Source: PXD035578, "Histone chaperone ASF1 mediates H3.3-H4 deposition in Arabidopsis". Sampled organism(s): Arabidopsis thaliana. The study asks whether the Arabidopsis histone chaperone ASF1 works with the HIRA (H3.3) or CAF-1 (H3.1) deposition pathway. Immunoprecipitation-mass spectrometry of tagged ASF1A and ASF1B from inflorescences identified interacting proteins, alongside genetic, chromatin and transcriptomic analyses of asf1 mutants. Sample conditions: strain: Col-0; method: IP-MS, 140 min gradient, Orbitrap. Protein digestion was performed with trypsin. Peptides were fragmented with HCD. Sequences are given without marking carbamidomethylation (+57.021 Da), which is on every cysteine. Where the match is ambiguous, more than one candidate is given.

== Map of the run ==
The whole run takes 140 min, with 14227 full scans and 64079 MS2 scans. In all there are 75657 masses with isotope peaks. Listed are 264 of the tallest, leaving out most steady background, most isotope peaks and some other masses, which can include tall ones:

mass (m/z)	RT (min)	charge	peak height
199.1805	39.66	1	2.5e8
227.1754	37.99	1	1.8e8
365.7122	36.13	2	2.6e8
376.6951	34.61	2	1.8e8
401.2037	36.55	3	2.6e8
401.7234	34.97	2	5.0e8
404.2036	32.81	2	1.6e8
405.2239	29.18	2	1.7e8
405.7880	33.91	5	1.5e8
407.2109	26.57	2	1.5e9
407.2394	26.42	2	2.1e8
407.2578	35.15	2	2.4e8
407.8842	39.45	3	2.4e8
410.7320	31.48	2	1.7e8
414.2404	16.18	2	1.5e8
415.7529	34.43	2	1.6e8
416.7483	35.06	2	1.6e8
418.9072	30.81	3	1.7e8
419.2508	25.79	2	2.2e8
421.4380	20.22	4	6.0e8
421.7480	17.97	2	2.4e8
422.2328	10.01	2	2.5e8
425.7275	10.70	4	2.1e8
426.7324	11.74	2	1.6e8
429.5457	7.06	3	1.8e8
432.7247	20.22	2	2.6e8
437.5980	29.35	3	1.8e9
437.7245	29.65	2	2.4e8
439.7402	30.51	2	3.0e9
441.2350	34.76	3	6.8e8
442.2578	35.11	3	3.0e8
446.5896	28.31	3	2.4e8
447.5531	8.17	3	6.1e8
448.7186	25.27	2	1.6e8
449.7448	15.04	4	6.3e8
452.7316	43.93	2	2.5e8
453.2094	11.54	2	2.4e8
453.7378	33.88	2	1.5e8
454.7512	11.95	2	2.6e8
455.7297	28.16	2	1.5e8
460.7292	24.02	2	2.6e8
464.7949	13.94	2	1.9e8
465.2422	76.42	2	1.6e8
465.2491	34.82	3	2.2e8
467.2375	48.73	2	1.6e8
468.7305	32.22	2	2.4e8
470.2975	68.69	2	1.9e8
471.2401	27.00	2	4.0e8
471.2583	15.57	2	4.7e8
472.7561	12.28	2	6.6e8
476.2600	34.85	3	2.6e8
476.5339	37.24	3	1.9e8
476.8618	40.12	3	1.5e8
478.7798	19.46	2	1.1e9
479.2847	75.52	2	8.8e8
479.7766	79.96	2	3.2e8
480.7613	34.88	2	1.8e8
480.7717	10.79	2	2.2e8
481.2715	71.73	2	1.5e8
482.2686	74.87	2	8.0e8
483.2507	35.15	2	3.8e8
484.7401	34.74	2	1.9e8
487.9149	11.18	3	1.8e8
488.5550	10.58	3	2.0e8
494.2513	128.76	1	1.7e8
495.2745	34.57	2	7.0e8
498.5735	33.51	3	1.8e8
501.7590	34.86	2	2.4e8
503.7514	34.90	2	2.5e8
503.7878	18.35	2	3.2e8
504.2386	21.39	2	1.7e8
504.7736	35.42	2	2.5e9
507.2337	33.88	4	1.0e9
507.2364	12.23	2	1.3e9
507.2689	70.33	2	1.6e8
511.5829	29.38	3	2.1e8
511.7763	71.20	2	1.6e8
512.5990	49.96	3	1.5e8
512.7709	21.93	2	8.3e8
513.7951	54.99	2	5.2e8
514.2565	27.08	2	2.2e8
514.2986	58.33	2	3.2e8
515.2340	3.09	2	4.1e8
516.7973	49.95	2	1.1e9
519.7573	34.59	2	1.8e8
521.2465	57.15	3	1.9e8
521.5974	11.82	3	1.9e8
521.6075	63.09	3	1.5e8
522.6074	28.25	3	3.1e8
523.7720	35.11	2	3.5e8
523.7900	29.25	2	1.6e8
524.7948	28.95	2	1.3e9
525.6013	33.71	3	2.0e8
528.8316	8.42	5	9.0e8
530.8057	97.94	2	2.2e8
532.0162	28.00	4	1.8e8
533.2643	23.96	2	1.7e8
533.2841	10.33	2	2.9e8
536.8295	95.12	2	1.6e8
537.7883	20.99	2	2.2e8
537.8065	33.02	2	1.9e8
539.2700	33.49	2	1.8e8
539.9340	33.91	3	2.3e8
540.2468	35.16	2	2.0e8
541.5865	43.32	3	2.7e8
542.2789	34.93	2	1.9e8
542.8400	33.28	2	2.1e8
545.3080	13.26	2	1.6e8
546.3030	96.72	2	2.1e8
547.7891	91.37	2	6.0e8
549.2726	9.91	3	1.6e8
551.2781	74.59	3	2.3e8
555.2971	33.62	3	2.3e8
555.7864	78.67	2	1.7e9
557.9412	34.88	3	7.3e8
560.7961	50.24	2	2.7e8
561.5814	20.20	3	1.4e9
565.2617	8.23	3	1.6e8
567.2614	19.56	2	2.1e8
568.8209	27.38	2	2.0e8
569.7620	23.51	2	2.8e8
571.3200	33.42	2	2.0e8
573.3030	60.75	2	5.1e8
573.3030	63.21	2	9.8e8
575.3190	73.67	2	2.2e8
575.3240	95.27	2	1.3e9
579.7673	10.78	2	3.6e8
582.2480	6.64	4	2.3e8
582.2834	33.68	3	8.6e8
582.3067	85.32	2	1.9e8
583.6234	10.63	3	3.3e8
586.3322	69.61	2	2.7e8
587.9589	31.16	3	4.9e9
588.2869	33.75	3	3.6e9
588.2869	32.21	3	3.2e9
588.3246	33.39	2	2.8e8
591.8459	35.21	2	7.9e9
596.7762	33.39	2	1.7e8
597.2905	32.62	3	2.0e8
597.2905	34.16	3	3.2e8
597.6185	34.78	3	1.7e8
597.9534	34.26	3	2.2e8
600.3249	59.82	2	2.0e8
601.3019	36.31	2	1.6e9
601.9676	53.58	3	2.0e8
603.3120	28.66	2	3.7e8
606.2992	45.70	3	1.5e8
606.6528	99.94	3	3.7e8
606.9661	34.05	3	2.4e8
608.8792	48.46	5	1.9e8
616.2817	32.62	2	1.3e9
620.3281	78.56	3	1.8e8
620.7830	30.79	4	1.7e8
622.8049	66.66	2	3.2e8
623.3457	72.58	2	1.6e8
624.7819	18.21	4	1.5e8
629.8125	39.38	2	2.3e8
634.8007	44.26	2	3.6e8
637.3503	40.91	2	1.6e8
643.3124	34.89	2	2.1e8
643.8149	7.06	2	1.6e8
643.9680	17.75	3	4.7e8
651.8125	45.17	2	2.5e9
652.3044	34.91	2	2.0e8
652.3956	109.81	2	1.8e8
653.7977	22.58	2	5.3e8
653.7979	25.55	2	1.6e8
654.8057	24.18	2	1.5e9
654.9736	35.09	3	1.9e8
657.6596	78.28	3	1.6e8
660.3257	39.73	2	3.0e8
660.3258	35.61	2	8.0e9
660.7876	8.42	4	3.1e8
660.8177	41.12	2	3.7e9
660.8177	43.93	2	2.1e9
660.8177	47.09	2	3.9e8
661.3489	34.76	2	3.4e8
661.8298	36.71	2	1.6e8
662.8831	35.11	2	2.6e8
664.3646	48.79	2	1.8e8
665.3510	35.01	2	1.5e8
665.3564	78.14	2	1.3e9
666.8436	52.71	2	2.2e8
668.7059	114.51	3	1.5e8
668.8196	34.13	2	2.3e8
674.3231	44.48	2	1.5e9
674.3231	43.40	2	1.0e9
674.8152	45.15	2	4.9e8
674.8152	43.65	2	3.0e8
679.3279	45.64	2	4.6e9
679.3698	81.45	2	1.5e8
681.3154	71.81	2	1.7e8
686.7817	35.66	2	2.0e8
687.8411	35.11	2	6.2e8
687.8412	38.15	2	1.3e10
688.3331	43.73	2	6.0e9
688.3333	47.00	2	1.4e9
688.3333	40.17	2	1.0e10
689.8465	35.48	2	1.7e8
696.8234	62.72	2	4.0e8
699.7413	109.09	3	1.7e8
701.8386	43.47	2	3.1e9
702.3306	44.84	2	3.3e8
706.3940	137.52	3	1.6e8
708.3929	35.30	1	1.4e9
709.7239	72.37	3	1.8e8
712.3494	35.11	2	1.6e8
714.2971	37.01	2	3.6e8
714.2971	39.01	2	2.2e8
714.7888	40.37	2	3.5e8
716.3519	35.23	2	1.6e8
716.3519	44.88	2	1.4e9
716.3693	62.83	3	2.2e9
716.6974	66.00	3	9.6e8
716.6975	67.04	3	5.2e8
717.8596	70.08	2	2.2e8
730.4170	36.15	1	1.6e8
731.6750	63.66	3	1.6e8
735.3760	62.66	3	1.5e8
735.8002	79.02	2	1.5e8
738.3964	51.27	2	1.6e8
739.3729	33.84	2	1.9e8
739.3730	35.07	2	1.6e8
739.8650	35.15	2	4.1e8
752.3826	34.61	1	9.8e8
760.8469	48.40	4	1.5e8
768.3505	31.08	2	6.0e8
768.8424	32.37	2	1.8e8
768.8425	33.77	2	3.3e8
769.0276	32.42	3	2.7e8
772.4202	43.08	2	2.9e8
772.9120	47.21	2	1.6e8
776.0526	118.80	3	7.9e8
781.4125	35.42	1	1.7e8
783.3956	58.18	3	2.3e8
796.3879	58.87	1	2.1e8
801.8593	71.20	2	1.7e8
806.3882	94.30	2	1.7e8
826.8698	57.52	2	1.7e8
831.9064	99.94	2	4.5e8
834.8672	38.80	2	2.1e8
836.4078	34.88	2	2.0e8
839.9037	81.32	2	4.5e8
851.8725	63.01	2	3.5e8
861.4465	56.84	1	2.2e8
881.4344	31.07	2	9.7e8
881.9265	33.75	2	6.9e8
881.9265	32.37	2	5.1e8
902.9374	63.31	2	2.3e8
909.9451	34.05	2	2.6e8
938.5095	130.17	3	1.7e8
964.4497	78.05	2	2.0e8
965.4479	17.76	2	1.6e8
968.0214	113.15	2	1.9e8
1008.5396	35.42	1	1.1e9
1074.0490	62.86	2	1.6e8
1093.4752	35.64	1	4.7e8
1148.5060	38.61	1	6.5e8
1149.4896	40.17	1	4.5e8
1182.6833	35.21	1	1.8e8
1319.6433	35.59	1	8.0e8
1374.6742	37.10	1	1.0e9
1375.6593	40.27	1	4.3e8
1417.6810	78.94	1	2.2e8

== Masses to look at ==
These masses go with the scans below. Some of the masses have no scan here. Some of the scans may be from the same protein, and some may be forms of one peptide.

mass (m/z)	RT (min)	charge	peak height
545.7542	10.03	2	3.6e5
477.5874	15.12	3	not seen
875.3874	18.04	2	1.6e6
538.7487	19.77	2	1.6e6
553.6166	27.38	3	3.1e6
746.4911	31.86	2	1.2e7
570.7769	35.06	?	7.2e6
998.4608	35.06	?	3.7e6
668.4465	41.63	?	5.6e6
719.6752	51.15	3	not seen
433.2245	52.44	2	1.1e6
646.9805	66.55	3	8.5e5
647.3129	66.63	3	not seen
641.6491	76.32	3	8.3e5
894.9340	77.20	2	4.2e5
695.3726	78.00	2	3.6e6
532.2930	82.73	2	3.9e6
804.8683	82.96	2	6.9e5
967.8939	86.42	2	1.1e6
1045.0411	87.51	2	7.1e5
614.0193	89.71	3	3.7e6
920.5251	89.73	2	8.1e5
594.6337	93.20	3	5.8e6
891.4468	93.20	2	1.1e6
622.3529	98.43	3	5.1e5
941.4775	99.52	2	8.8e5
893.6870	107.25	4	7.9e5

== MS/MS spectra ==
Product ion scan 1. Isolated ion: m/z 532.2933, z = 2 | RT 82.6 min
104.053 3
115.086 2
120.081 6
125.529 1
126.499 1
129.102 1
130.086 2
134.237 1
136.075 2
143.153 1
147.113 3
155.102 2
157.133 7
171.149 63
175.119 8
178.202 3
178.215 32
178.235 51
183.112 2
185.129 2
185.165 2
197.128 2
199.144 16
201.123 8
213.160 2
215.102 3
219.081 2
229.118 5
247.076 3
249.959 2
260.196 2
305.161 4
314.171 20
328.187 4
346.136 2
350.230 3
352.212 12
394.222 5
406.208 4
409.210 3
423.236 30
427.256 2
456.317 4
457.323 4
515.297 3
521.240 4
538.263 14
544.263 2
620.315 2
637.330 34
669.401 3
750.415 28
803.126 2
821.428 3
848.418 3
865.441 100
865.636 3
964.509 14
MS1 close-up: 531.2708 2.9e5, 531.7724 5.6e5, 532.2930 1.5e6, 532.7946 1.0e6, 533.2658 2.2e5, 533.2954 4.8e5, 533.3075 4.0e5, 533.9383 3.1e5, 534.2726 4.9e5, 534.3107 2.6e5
Annotation: 865.44 -> y7; 171.15 -> a2; 637.33 -> y5; 423.24 -> y3; 750.42 -> y6; 314.17 -> b3; 199.14 -> b2; 538.26 -> y4; 964.51 -> y8; 175.12 -> y1; 201.12 -> int DI-CO; 120.08 -> immonium F; 229.12 -> int DI; 305.16 -> y2-NH3; 328.19 -> int VDI; 521.24 -> y4-NH3; 406.21 -> y3-NH3; 848.42 -> y7-NH3; 215.10 -> int VD; 185.17 -> int IV-CO; 213.16 -> int IV; 427.26 -> b4
Interpretation: VVDIVDTFR
Estimated confidence: firm
Source protein: Translationally-controlled tumor protein 1 (TCTP1, P31265)

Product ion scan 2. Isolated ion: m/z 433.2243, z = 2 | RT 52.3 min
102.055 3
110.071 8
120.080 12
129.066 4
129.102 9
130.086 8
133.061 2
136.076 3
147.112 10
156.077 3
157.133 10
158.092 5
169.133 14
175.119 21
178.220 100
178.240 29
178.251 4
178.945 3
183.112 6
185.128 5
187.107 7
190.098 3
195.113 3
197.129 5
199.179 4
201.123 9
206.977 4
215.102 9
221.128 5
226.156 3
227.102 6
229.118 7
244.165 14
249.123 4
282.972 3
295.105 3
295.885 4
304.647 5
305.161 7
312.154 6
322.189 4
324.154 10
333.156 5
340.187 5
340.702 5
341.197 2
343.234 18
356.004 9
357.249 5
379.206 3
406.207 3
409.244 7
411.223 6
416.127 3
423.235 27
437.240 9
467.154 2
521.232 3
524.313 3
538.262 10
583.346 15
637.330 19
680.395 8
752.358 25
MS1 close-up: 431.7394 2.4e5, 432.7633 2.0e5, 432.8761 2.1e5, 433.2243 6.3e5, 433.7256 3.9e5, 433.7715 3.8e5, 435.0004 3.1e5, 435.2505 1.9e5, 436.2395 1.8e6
Against scan 1, the neutral mass is about 198.14 Da lighter. Recurring here: that scan's y1, y3, y4 and y5. Shifted by that mass: that scan's b4 to 229.12 (b2 here).
Annotation: 423.24 -> y3; 175.12 -> y1; 637.33 -> y5; 120.08 -> immonium F; 538.26 -> y4; 201.12 -> a2; 305.16 -> y2-NH3; 229.12 -> b2; 158.09 -> y1-NH3; 322.19 -> y2; 521.23 -> y4-NH3; 406.21 -> y3-NH3
Interpretation: DIVDTFR
Estimated confidence: firm
Source protein: Translationally-controlled tumor protein 1 (TCTP1, P31265)

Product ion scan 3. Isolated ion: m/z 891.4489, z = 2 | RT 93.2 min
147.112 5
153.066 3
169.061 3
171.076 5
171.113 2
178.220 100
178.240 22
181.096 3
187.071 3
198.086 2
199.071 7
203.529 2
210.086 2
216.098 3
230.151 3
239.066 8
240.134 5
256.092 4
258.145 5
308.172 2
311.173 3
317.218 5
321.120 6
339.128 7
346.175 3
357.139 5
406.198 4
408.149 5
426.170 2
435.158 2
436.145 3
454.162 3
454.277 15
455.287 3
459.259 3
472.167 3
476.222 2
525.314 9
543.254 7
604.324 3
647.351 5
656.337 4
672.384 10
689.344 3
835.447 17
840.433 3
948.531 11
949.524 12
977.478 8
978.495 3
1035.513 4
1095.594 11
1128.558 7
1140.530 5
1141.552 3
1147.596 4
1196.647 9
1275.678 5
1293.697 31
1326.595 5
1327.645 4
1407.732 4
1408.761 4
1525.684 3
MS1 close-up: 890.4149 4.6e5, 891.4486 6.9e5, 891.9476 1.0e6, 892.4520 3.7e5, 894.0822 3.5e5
Annotation: 1293.70 -> y11; 835.45 -> y7; 454.28 -> y4; 948.53 -> y8; 1095.59 -> y9; 672.38 -> y6; 525.31 -> y5; 1196.65 -> y10; 647.35 -> y11++; 147.11 -> y1; 357.14 -> b4-H2O; 1275.68 -> y11-H2O; 317.22 -> y3; 256.09 -> b3-H2O; 1407.73 -> y12; 459.26 -> int PTFL; 472.17 -> b5-NH3; 187.07 -> b2; 346.18 -> int PTF; 169.06 -> b2-H2O; 308.17 -> int HGL
Interpretation: EGSTNPTFLYFAHGLK
Estimated confidence: firm
Source protein: Translationally-controlled tumor protein 1 (TCTP1, P31265)

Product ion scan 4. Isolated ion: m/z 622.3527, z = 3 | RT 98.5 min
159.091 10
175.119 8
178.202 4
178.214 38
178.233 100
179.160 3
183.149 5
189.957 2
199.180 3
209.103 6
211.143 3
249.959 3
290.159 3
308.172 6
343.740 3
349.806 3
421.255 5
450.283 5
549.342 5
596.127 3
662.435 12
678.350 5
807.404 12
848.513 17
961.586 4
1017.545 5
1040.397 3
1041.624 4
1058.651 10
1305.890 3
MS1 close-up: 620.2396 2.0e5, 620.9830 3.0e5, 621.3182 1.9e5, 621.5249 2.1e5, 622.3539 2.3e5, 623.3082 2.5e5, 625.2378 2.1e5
Annotation: 848.51 -> y6; 662.44 -> y5; 807.40 -> b7; 159.09 -> immonium W; 1058.65 -> y8; 175.12 -> y1; 209.10 -> b2; 308.17 -> b3; 678.35 -> b6; 1017.55 -> b9; 549.34 -> y4; 421.26 -> b4; 450.28 -> y3; 183.15 -> int PL-CO; 961.59 -> y7; 1041.62 -> y8-NH3; 290.16 -> b3-H2O; 211.14 -> int PL
Interpretation: HAVIQEEPLWIVFKR
Estimated confidence: firm
Source protein: Probable pectate lyase 20 (At5g48900, Q93WF1) (or a close relative)

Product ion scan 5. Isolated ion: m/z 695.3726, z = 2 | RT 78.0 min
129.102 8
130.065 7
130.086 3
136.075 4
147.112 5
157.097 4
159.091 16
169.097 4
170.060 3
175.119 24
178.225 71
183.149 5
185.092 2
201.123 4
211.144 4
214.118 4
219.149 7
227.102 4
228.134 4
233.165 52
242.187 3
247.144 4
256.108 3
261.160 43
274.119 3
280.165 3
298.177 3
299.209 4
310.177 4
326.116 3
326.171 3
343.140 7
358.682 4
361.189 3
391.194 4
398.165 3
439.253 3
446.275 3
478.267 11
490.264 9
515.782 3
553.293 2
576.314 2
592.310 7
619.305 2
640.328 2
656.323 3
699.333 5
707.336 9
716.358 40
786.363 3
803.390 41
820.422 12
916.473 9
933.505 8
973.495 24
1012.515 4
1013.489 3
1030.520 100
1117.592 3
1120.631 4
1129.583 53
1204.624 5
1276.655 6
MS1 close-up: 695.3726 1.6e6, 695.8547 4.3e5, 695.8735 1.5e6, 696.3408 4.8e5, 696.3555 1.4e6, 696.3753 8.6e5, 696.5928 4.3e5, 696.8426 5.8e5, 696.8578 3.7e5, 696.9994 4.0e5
Annotation: 1030.52 -> y10; 1129.58 -> y11; 233.17 -> a2; 261.16 -> b2; 803.39 -> y7; 716.36 -> y6; 973.50 -> y9; 175.12 -> y1; 916.47 -> y8; 490.26 -> y4; 129.10 -> int VG-CO; 219.15 -> int FV-CO; 1276.66 -> y12; 699.33 -> y6-NH3; 358.68 -> y6++; 214.12 -> int VGG; 228.13 -> int GGL; 157.10 -> int VG; 391.19 -> y3; 201.12 -> int LS; 1012.52 -> y10-H2O; 227.10 -> int PE; 247.14 -> int FV; 1013.49 -> y10-NH3; 326.17 -> int PEV; 361.19 -> int FVGG; 280.17 -> int LSP-H2O; 298.18 -> int LSP; 786.36 -> y7-NH3; 185.09 -> int SP; 619.31 -> y5
Interpretation: IFVGGLSPEVTDR
Estimated confidence: firm
Source protein: Glycine-rich RNA-binding protein RZ1C (RZ1C, Q8RWN5)

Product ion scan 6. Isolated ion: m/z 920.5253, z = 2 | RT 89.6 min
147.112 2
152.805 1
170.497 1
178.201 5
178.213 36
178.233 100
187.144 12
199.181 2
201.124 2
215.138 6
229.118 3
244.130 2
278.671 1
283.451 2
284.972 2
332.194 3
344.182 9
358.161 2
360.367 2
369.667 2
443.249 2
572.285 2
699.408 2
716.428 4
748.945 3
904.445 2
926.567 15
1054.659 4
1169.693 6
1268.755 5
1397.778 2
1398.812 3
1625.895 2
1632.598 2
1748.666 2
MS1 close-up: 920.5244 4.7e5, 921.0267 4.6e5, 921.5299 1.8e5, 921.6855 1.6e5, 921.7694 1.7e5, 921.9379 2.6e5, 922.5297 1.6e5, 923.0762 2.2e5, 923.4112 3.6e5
Annotation: 926.57 -> y9; 187.14 -> a2; 344.18 -> b3; 1169.69 -> y11; 215.14 -> b2; 1268.76 -> y12; 1054.66 -> y10; 716.43 -> y7; 332.19 -> y3; 748.95 -> y14++; 699.41 -> y13++; 147.11 -> y1; 1625.90 -> y15; 1397.78 -> y13; 443.25 -> b4; 358.16 -> int EVE; 572.29 -> b5
Interpretation: TIEVEVDKPLGLTLGQK
Estimated confidence: firm
Source protein: Rubredoxin family protein (AN1_LOCUS22495, A0A5S9Y595)

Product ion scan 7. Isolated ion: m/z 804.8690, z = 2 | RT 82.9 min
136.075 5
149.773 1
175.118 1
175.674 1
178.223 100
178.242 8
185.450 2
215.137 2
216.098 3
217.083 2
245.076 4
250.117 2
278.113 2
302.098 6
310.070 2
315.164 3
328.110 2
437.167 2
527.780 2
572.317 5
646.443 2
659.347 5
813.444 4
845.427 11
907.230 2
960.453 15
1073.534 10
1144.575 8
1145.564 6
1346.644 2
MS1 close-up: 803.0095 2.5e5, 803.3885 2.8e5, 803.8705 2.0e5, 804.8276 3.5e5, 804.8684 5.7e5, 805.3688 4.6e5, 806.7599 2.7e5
Annotation: 960.45 -> y9; 845.43 -> y8; 1073.53 -> y10; 1144.58 -> y11; 302.10 -> b3; 572.32 -> y6; 659.35 -> y7; 136.08 -> immonium Y; 245.08 -> b2; 1346.64 -> y13-H2O; 217.08 -> a2; 175.12 -> y1
Interpretation: DEGYAIDWSPATAGR
Estimated confidence: firm
Source protein: Protein HEAT STRESS TOLERANT DWD 1 (HTD1, Q9ZUN8)

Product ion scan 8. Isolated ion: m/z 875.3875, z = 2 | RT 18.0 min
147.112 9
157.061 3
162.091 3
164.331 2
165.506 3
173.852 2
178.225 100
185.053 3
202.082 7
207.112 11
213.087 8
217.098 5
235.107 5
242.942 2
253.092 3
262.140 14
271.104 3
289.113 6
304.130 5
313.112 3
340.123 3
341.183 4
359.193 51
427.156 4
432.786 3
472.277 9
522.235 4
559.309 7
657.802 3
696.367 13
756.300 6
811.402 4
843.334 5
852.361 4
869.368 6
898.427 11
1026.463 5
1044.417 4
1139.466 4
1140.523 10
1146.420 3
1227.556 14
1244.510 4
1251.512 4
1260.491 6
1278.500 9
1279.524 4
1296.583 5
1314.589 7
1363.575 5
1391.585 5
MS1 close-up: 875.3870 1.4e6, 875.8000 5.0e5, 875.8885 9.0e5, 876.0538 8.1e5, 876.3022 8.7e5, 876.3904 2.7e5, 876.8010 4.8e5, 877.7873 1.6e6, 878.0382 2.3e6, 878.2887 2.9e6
Annotation: nothing assigned
Interpretation: none found

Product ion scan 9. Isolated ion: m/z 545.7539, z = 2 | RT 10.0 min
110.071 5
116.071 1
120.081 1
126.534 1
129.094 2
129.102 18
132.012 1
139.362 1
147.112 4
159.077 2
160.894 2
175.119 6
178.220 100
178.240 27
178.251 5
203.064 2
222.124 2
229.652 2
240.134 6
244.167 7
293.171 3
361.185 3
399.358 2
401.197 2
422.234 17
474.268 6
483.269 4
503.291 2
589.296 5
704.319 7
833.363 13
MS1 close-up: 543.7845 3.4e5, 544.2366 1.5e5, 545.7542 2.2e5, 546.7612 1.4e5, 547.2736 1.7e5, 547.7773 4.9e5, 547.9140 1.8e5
Annotation: 833.36 -> y7; 704.32 -> y6; 175.12 -> y1; 240.13 -> b2-H2O; 474.27 -> y4; 589.30 -> y5; 361.19 -> y3
Interpretation: EKEDDLADR
Estimated confidence: firm
Source protein: RNA-binding motif protein 25 (RBM25, Q8VY15)

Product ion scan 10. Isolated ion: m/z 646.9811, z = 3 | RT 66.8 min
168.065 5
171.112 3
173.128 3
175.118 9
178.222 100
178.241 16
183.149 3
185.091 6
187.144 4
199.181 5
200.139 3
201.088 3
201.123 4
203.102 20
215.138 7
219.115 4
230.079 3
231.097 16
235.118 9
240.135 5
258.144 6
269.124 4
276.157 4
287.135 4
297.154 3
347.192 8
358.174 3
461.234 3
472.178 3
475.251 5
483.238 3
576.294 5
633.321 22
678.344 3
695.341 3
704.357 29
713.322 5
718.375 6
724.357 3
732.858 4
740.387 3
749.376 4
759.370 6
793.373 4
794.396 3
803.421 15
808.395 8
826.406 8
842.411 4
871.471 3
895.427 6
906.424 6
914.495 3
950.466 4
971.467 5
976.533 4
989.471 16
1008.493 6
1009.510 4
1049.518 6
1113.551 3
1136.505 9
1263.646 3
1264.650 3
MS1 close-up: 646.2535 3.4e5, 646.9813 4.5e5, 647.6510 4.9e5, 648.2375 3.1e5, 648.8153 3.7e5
Annotation: 704.36 -> y7; 633.32 -> y6; 203.10 -> a2; 231.10 -> b2; 989.47 -> b8; 803.42 -> y8; 1136.51 -> b9; 826.41 -> b7; 808.40 -> b7-H2O; 347.19 -> y3; 1049.52 -> y10-CH4SO; 258.14 -> y2-H2O; 475.25 -> y4; 713.32 -> b6; 576.29 -> y5; 971.47 -> b8-H2O; 950.47 -> y9; 269.12 -> int GTQ-H2O; 287.14 -> int GTQ; 276.16 -> y2; 724.36 -> y13-NH3++; 358.17 -> int AGTQ; 483.24 -> int FPHT
Interpretation: TEFPHTLYM(ox)VAGTQAEK
Estimated confidence: firm
Source protein: Protein HEAT STRESS TOLERANT DWD 1 (HTD1, Q9ZUN8)

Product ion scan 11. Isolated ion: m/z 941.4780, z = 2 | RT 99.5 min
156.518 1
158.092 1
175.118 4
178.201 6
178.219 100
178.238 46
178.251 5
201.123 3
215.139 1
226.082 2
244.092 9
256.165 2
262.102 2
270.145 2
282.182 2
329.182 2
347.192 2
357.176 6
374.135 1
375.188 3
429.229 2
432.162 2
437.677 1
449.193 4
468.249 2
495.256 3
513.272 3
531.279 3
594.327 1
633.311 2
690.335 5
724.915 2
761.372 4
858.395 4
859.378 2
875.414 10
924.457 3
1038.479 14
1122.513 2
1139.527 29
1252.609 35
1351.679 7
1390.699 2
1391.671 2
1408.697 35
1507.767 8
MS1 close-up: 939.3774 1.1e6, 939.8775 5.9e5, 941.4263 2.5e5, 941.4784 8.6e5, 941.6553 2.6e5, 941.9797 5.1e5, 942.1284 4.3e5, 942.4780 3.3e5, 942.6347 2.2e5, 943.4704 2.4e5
Annotation: 1252.61 -> y11; 1408.70 -> y13; 1139.53 -> y10; 1038.48 -> y9; 875.41 -> y8; 244.09 -> b3-H2O; 1507.77 -> y14; 1351.68 -> y12; 357.18 -> b4-H2O; 690.34 -> y6; 761.37 -> y7; 858.40 -> y8-NH3; 175.12 -> y1; 449.19 -> y3; 201.12 -> int SL; 531.28 -> b6; 375.19 -> b4; 262.10 -> b3; 633.31 -> y5; 347.19 -> a4; 1391.67 -> y13-NH3; 432.16 -> y3-NH3; 1390.70 -> y13-H2O; 256.17 -> int VGV; 215.14 -> int IT; 158.09 -> y1-NH3
Interpretation: SSSLVGVITYNAGALNCR
Estimated confidence: firm
Source protein: Probable pectate lyase 20 (At5g48900, Q93WF1)

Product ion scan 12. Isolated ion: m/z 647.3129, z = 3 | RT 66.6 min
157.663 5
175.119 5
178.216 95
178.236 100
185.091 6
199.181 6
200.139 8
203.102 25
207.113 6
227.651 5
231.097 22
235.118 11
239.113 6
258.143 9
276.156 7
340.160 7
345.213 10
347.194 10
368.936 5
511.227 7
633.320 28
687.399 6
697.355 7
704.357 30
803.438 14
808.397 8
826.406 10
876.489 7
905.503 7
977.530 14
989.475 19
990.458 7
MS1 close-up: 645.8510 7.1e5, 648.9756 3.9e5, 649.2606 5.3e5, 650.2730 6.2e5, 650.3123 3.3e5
Annotation: 704.36 -> y7; 633.32 -> y6; 203.10 -> a2; 231.10 -> b2; 989.48 -> b8; 803.44 -> y8; 826.41 -> b7; 347.19 -> y3; 258.14 -> y2-H2O; 808.40 -> b7-H2O; 511.23 -> int EFPH; 276.16 -> y2
Interpretation: TEFPHTLYM(ox)VAGTQAEK as its M+1 isotope
Estimated confidence: firm
Source protein: Protein HEAT STRESS TOLERANT DWD 1 (HTD1, Q9ZUN8)

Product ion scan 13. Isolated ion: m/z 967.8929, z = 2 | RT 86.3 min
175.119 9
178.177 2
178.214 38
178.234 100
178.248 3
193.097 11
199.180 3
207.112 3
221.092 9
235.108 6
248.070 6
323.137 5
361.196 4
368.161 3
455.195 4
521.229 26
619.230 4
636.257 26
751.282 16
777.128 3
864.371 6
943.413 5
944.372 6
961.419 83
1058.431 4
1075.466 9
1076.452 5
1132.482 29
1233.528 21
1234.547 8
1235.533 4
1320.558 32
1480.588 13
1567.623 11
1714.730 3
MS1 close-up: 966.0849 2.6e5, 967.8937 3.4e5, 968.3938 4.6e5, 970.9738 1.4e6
Annotation: 961.42 -> y7; 1320.56 -> y11; 1132.48 -> y9; 521.23 -> y3; 636.26 -> y4; 1233.53 -> y10; 751.28 -> y5; 1480.59 -> y12; 193.10 -> a2; 1567.62 -> y13; 1075.47 -> y8; 221.09 -> b2; 175.12 -> y1; 248.07 -> int SC; 864.37 -> y6; 235.11 -> int FS; 943.41 -> y7-H2O; 1058.43 -> y8-NH3; 619.23 -> y4-NH3; 361.20 -> y2; 455.20 -> b4; 207.11 -> int FS-CO; 368.16 -> b3
Interpretation: GYFSCSTGNPIDDCWR
Estimated confidence: firm
Source protein: Probable pectate lyase 20 (At5g48900, Q93WF1)

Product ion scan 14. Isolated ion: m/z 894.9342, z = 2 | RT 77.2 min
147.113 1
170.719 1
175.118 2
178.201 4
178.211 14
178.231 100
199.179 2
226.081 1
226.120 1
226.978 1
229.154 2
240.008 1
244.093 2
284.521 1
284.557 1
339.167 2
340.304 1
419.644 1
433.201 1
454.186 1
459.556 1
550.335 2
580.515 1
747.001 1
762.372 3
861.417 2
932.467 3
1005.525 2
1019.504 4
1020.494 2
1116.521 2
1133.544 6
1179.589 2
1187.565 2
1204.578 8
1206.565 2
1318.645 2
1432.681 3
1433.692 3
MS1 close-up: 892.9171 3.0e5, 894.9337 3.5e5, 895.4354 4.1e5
Annotation: 1204.58 -> y11; 1133.54 -> y10; 1019.50 -> y9; 1433.69 -> y13 M+1; 762.37 -> y6; 1432.68 -> y13; 932.47 -> y8; 1187.57 -> y11-NH3; 175.12 -> y1; 861.42 -> y7; 1116.52 -> y10-NH3; 339.17 -> b3-H2O; 244.09 -> b2; 433.20 -> y3; 454.19 -> b4-H2O; 226.08 -> b2-H2O
Interpretation: ENIDIANSAVLTDEER
Estimated confidence: firm
Source protein: RNA-binding motif protein 25 (RBM25, Q8VY15)

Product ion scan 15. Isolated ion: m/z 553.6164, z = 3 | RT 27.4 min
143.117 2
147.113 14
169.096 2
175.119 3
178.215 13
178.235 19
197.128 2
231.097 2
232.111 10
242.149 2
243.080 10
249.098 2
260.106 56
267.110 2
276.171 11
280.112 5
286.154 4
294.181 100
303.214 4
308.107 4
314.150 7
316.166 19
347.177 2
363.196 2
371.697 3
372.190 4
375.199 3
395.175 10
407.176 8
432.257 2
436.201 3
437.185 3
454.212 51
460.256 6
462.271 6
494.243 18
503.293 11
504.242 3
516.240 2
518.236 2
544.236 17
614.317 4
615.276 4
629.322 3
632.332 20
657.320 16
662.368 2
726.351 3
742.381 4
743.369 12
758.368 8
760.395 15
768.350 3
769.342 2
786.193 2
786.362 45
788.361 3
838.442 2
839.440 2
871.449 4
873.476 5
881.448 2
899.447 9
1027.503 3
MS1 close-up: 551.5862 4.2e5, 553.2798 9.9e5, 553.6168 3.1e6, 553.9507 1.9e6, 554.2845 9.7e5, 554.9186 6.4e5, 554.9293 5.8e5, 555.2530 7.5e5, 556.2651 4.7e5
Annotation: 786.36 -> b6; 632.33 -> y5; 544.24 -> b4; 657.32 -> b5; 760.40 -> y6; 147.11 -> y1; 743.37 -> y6-NH3; 503.29 -> y4; 899.45 -> b7; 758.37 -> a6; 873.48 -> y7; 372.19 -> y6-NH3++; 871.45 -> a7; 742.38 -> y6-H2O; 303.21 -> y2; 286.15 -> b2; 768.35 -> b6-H2O; 371.70 -> y6-H2O++; 1027.50 -> b8; 629.32 -> a5; 516.24 -> a4; 769.34 -> b6-NH3; 432.26 -> y3
Interpretation: EREEIELQEAERK
Estimated confidence: firm
Source protein: Thioredoxin domain-containing protein (AXX17_At3g51050, A0A178VM82)

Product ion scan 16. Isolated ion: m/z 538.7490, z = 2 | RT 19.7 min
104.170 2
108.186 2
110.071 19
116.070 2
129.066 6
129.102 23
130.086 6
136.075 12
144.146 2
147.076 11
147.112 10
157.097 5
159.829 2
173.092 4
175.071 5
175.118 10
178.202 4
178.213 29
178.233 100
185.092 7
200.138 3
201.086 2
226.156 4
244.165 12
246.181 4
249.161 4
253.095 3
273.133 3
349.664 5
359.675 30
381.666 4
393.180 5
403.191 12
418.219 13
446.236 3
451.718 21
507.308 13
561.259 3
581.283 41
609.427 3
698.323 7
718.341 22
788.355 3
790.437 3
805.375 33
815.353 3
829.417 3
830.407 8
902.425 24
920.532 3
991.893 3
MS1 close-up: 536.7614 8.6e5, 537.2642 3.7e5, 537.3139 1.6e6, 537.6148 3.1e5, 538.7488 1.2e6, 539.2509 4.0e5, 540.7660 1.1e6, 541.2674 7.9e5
Annotation: 581.28 -> y4; 805.38 -> y6; 359.68 -> y5++; 902.43 -> y7; 718.34 -> y5; 451.72 -> y7++; 110.07 -> immonium H; 418.22 -> y3; 403.19 -> y6++; 136.08 -> immonium Y; 147.08 -> a2; 175.12 -> y1; 185.09 -> int SP; 175.07 -> b2; 157.10 -> int SP-CO; 788.36 -> y6-NH3
Interpretation: SSPSHYGWR
Estimated confidence: firm
Source protein: Probable pectate lyase 20 (At5g48900, Q93WF1) (or a close relative)

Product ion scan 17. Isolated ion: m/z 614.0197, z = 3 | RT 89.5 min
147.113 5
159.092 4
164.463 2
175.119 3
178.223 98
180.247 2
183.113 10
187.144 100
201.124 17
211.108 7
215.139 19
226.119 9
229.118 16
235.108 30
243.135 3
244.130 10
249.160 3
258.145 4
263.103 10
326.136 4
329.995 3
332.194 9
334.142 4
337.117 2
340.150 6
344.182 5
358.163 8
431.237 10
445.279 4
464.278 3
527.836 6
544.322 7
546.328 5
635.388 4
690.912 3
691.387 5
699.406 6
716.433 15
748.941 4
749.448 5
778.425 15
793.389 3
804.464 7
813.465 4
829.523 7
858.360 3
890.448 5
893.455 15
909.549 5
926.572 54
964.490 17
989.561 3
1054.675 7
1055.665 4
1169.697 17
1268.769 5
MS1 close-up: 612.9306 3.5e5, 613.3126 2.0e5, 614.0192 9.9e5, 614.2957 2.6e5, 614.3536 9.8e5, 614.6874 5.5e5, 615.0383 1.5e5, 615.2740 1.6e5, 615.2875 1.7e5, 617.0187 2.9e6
The same neutral mass as scan 6, in a different charge state and at about the same time. Recurring here: scan 6's y3, y7, y9, y10, y11, y12, y13++ and y14++.
Annotation: 187.14 -> a2; 926.57 -> y9; 215.14 -> b2; 201.12 -> int EV-CO; 1169.70 -> y11; 229.12 -> int EV; 716.43 -> y7; 244.13 -> int DK; 332.19 -> y3; 358.16 -> int EVE; 211.11 -> int EV-H2O; 829.52 -> y8; 804.46 -> y15-H2O++; 1054.68 -> y10; 699.41 -> y13++; 340.15 -> int EVE-H2O; 527.84 -> y10++; 344.18 -> b3; 147.11 -> y1; 749.45 -> y14++ M+1; 1268.77 -> y12; 909.55 -> y9-NH3; 546.33 -> y5; 813.47 -> y15++; 748.94 -> y14++; 445.28 -> y4; 258.15 -> y2-NH3; 243.14 -> int IE
Interpretation: TIEVEVDKPLGLTLGQK
Estimated confidence: firm
Source protein: Rubredoxin family protein (AN1_LOCUS22495, A0A5S9Y595)
Probable second peptide in the scan: DFADSFLGAQR, 2+, precursor 613.79. Ions: 175.12 -> y1; 263.10 -> b2; 334.14 -> b3; 431.24 -> y4; 544.32 -> y5; 691.39 -> y6; 778.43 -> y7; 893.46 -> y8; 964.49 -> y9

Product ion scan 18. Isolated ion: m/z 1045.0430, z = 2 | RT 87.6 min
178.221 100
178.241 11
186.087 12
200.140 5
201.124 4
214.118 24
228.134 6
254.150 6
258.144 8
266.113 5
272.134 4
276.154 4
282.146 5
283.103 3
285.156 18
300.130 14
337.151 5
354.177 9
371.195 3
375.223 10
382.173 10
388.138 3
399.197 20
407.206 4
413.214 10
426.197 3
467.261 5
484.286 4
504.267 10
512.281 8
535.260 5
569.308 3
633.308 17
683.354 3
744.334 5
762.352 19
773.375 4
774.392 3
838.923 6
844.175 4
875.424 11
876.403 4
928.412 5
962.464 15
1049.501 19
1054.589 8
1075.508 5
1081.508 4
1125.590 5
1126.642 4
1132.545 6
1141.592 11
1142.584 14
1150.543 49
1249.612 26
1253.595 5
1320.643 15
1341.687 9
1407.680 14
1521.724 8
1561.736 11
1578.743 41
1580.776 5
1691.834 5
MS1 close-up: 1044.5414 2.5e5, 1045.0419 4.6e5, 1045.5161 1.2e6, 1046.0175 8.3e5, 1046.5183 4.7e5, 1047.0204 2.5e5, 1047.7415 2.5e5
Annotation: nothing assigned
Interpretation: unidentified

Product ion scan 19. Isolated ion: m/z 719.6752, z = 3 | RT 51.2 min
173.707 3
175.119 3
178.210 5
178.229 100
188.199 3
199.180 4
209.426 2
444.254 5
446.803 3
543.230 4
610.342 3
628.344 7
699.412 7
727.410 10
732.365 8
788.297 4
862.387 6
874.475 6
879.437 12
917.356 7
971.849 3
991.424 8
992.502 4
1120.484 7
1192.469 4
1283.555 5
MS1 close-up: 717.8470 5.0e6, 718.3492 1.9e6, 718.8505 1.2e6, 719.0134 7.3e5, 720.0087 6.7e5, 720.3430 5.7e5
Annotation: 727.41 -> b7; 991.42 -> y8; 628.34 -> b6; 699.41 -> a7; 1120.48 -> y9; 862.39 -> y7; 874.48 -> b8; 444.25 -> b4; 1283.56 -> y10; 610.34 -> b6-H2O
Interpretation: RTSVPSVFYEEDEDEARK
Estimated confidence: good
Source protein: RNA-binding motif protein 25 (RBM25, Q8VY15)

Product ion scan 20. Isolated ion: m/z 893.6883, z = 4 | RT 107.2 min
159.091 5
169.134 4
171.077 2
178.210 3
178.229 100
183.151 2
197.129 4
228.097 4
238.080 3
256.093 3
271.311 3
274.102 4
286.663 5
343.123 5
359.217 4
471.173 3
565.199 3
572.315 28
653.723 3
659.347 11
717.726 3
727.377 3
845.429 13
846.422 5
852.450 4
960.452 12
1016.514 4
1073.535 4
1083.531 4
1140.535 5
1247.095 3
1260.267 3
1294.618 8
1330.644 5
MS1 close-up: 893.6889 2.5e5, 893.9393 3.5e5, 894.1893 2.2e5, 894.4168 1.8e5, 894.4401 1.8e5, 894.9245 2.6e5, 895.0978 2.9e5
Annotation: 572.32 -> y6; 845.43 -> y8; 960.45 -> y9; 659.35 -> y7; 1294.62 -> y24++; 159.09 -> immonium W; 286.66 -> y6++; 343.12 -> b4-H2O; 1073.54 -> y10; 274.10 -> b3; 256.09 -> b3-H2O
Interpretation: DGTSPVLNQAPLVNFSGHKDEGYAIDWSPATAGR as its M+1 isotope
Estimated confidence: tentative
Source protein: Protein HEAT STRESS TOLERANT DWD 1 (HTD1, Q9ZUN8), if the peptide is right

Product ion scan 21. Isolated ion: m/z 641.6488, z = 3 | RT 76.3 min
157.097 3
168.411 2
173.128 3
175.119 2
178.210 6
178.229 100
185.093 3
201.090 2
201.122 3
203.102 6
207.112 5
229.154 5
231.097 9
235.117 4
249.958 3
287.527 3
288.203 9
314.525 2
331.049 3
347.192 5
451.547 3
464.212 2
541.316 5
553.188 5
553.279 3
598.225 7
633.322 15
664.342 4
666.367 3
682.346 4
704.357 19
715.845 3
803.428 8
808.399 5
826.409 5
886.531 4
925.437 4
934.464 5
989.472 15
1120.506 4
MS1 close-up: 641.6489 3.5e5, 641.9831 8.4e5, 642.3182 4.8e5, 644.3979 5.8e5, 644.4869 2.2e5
Against scan 10, the neutral mass is about 16.00 Da lighter. Recurring here: that scan's b2, b7, b8, y3, y6, y7 and y8. Moved by the same mass: scan 10's b9 to 1120.51, y9 to 934.46.
Annotation: 704.36 -> y7; 633.32 -> y6; 989.47 -> b8; 231.10 -> b2; 803.43 -> y8; 203.10 -> a2; 826.41 -> b7; 934.46 -> y9; 347.19 -> y3; 808.40 -> b7-H2O; 1120.51 -> b9; 715.85 -> b13-H2O++
Interpretation: TEFPHTLYMVAGTQAEK
Estimated confidence: good
Source protein: Protein HEAT STRESS TOLERANT DWD 1 (HTD1, Q9ZUN8)

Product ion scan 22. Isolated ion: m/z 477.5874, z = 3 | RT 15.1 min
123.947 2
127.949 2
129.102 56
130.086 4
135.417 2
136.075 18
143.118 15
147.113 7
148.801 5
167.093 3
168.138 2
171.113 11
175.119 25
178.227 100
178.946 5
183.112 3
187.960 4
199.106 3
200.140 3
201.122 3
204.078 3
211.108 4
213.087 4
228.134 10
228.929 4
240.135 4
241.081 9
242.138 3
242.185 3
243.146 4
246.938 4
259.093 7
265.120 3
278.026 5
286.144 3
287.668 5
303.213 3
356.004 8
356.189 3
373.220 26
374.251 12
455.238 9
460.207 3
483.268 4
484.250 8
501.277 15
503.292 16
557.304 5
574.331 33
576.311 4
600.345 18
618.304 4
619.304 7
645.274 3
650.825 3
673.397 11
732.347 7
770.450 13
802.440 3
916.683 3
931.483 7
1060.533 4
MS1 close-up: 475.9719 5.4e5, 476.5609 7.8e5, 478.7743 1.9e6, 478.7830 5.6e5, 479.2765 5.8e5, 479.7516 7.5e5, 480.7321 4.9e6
Annotation: 574.33 -> y5; 175.12 -> y1; 503.29 -> y4; 374.25 -> y3; 673.40 -> y6; 931.48 -> y8; 557.30 -> y5-NH3; 287.67 -> y5++; 1060.53 -> y9; 243.15 -> y4-H2O++; 650.83 -> y11-NH3++; 802.44 -> y7; 303.21 -> y2; 242.19 -> b2
Interpretation: LKEEEEVAEAKR
Estimated confidence: firm
Source protein: RNA-binding motif protein 25 (RBM25, Q8VY15)

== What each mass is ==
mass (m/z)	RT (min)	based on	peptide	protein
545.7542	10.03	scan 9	EKEDDLADR	RBM25
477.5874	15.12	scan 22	LKEEEEVAEAKR	RBM25
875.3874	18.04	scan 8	unlabelled	-
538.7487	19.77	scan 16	SSPSHYGWR	At5g48900 (or a close relative)
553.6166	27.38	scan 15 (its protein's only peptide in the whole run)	EREEIELQEAERK	Thioredoxin domain-containing protein (A0A178VM82) (rests on one peptide)
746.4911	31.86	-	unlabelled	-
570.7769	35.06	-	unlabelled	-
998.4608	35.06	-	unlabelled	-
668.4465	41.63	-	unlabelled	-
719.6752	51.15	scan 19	RTSVPSVFYEEDEDEARK	RBM25
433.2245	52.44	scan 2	DIVDTFR	TCTP1
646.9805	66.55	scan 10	TEFPHTLYM(ox)VAGTQAEK	HTD1
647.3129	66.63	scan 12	TEFPHTLYM(ox)VAGTQAEK as its M+1 isotope	HTD1
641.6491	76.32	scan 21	TEFPHTLYMVAGTQAEK	HTD1
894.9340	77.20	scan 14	ENIDIANSAVLTDEER	RBM25
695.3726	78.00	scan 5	IFVGGLSPEVTDR	RZ1C
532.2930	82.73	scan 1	VVDIVDTFR	TCTP1
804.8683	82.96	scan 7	DEGYAIDWSPATAGR	HTD1
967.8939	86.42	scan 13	GYFSCSTGNPIDDCWR	At5g48900
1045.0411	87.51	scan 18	unlabelled	-
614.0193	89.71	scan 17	TIEVEVDKPLGLTLGQK	Rubredoxin family protein (A0A5S9Y595)
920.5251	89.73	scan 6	TIEVEVDKPLGLTLGQK	Rubredoxin family protein (A0A5S9Y595)
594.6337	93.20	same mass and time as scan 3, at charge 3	EGSTNPTFLYFAHGLK	TCTP1
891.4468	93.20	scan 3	EGSTNPTFLYFAHGLK	TCTP1
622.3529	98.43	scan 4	HAVIQEEPLWIVFKR	At5g48900 (or a close relative)
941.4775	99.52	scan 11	SSSLVGVITYNAGALNCR	At5g48900
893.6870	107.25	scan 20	DGTSPVLNQAPLVNFSGHKDEGYAIDWSPATAGR as its M+1 isotope (uncertain)	HTD1, if the peptide is right

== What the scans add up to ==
- Scans 1, 2 and 3: 3 peptides of Translationally-controlled tumor protein 1 (TCTP1, P31265). These scans cover residues 67-75 and 149-164 of its 168 residues.
- Scans 4, 11, 13 and 16: 4 peptides of Probable pectate lyase 20 (At5g48900, Q93WF1). These scans cover residues 61-76, 128-142, 203-211 and 395-412 of its 417 residues. 2 of the peptides could also come from a close relative.
- Scans 7, 10, 12 and 21: 2 peptides of Protein HEAT STRESS TOLERANT DWD 1 (HTD1, Q9ZUN8). These scans cover residues 79-95 and 224-238 of its 469 residues. Scan 20 may belong here too.
- Scans 9, 14, 19 and 22: 4 peptides of RNA-binding motif protein 25 (RBM25, Q8VY15). These scans cover residues 338-353, 545-565 and 659-676 of its 899 residues.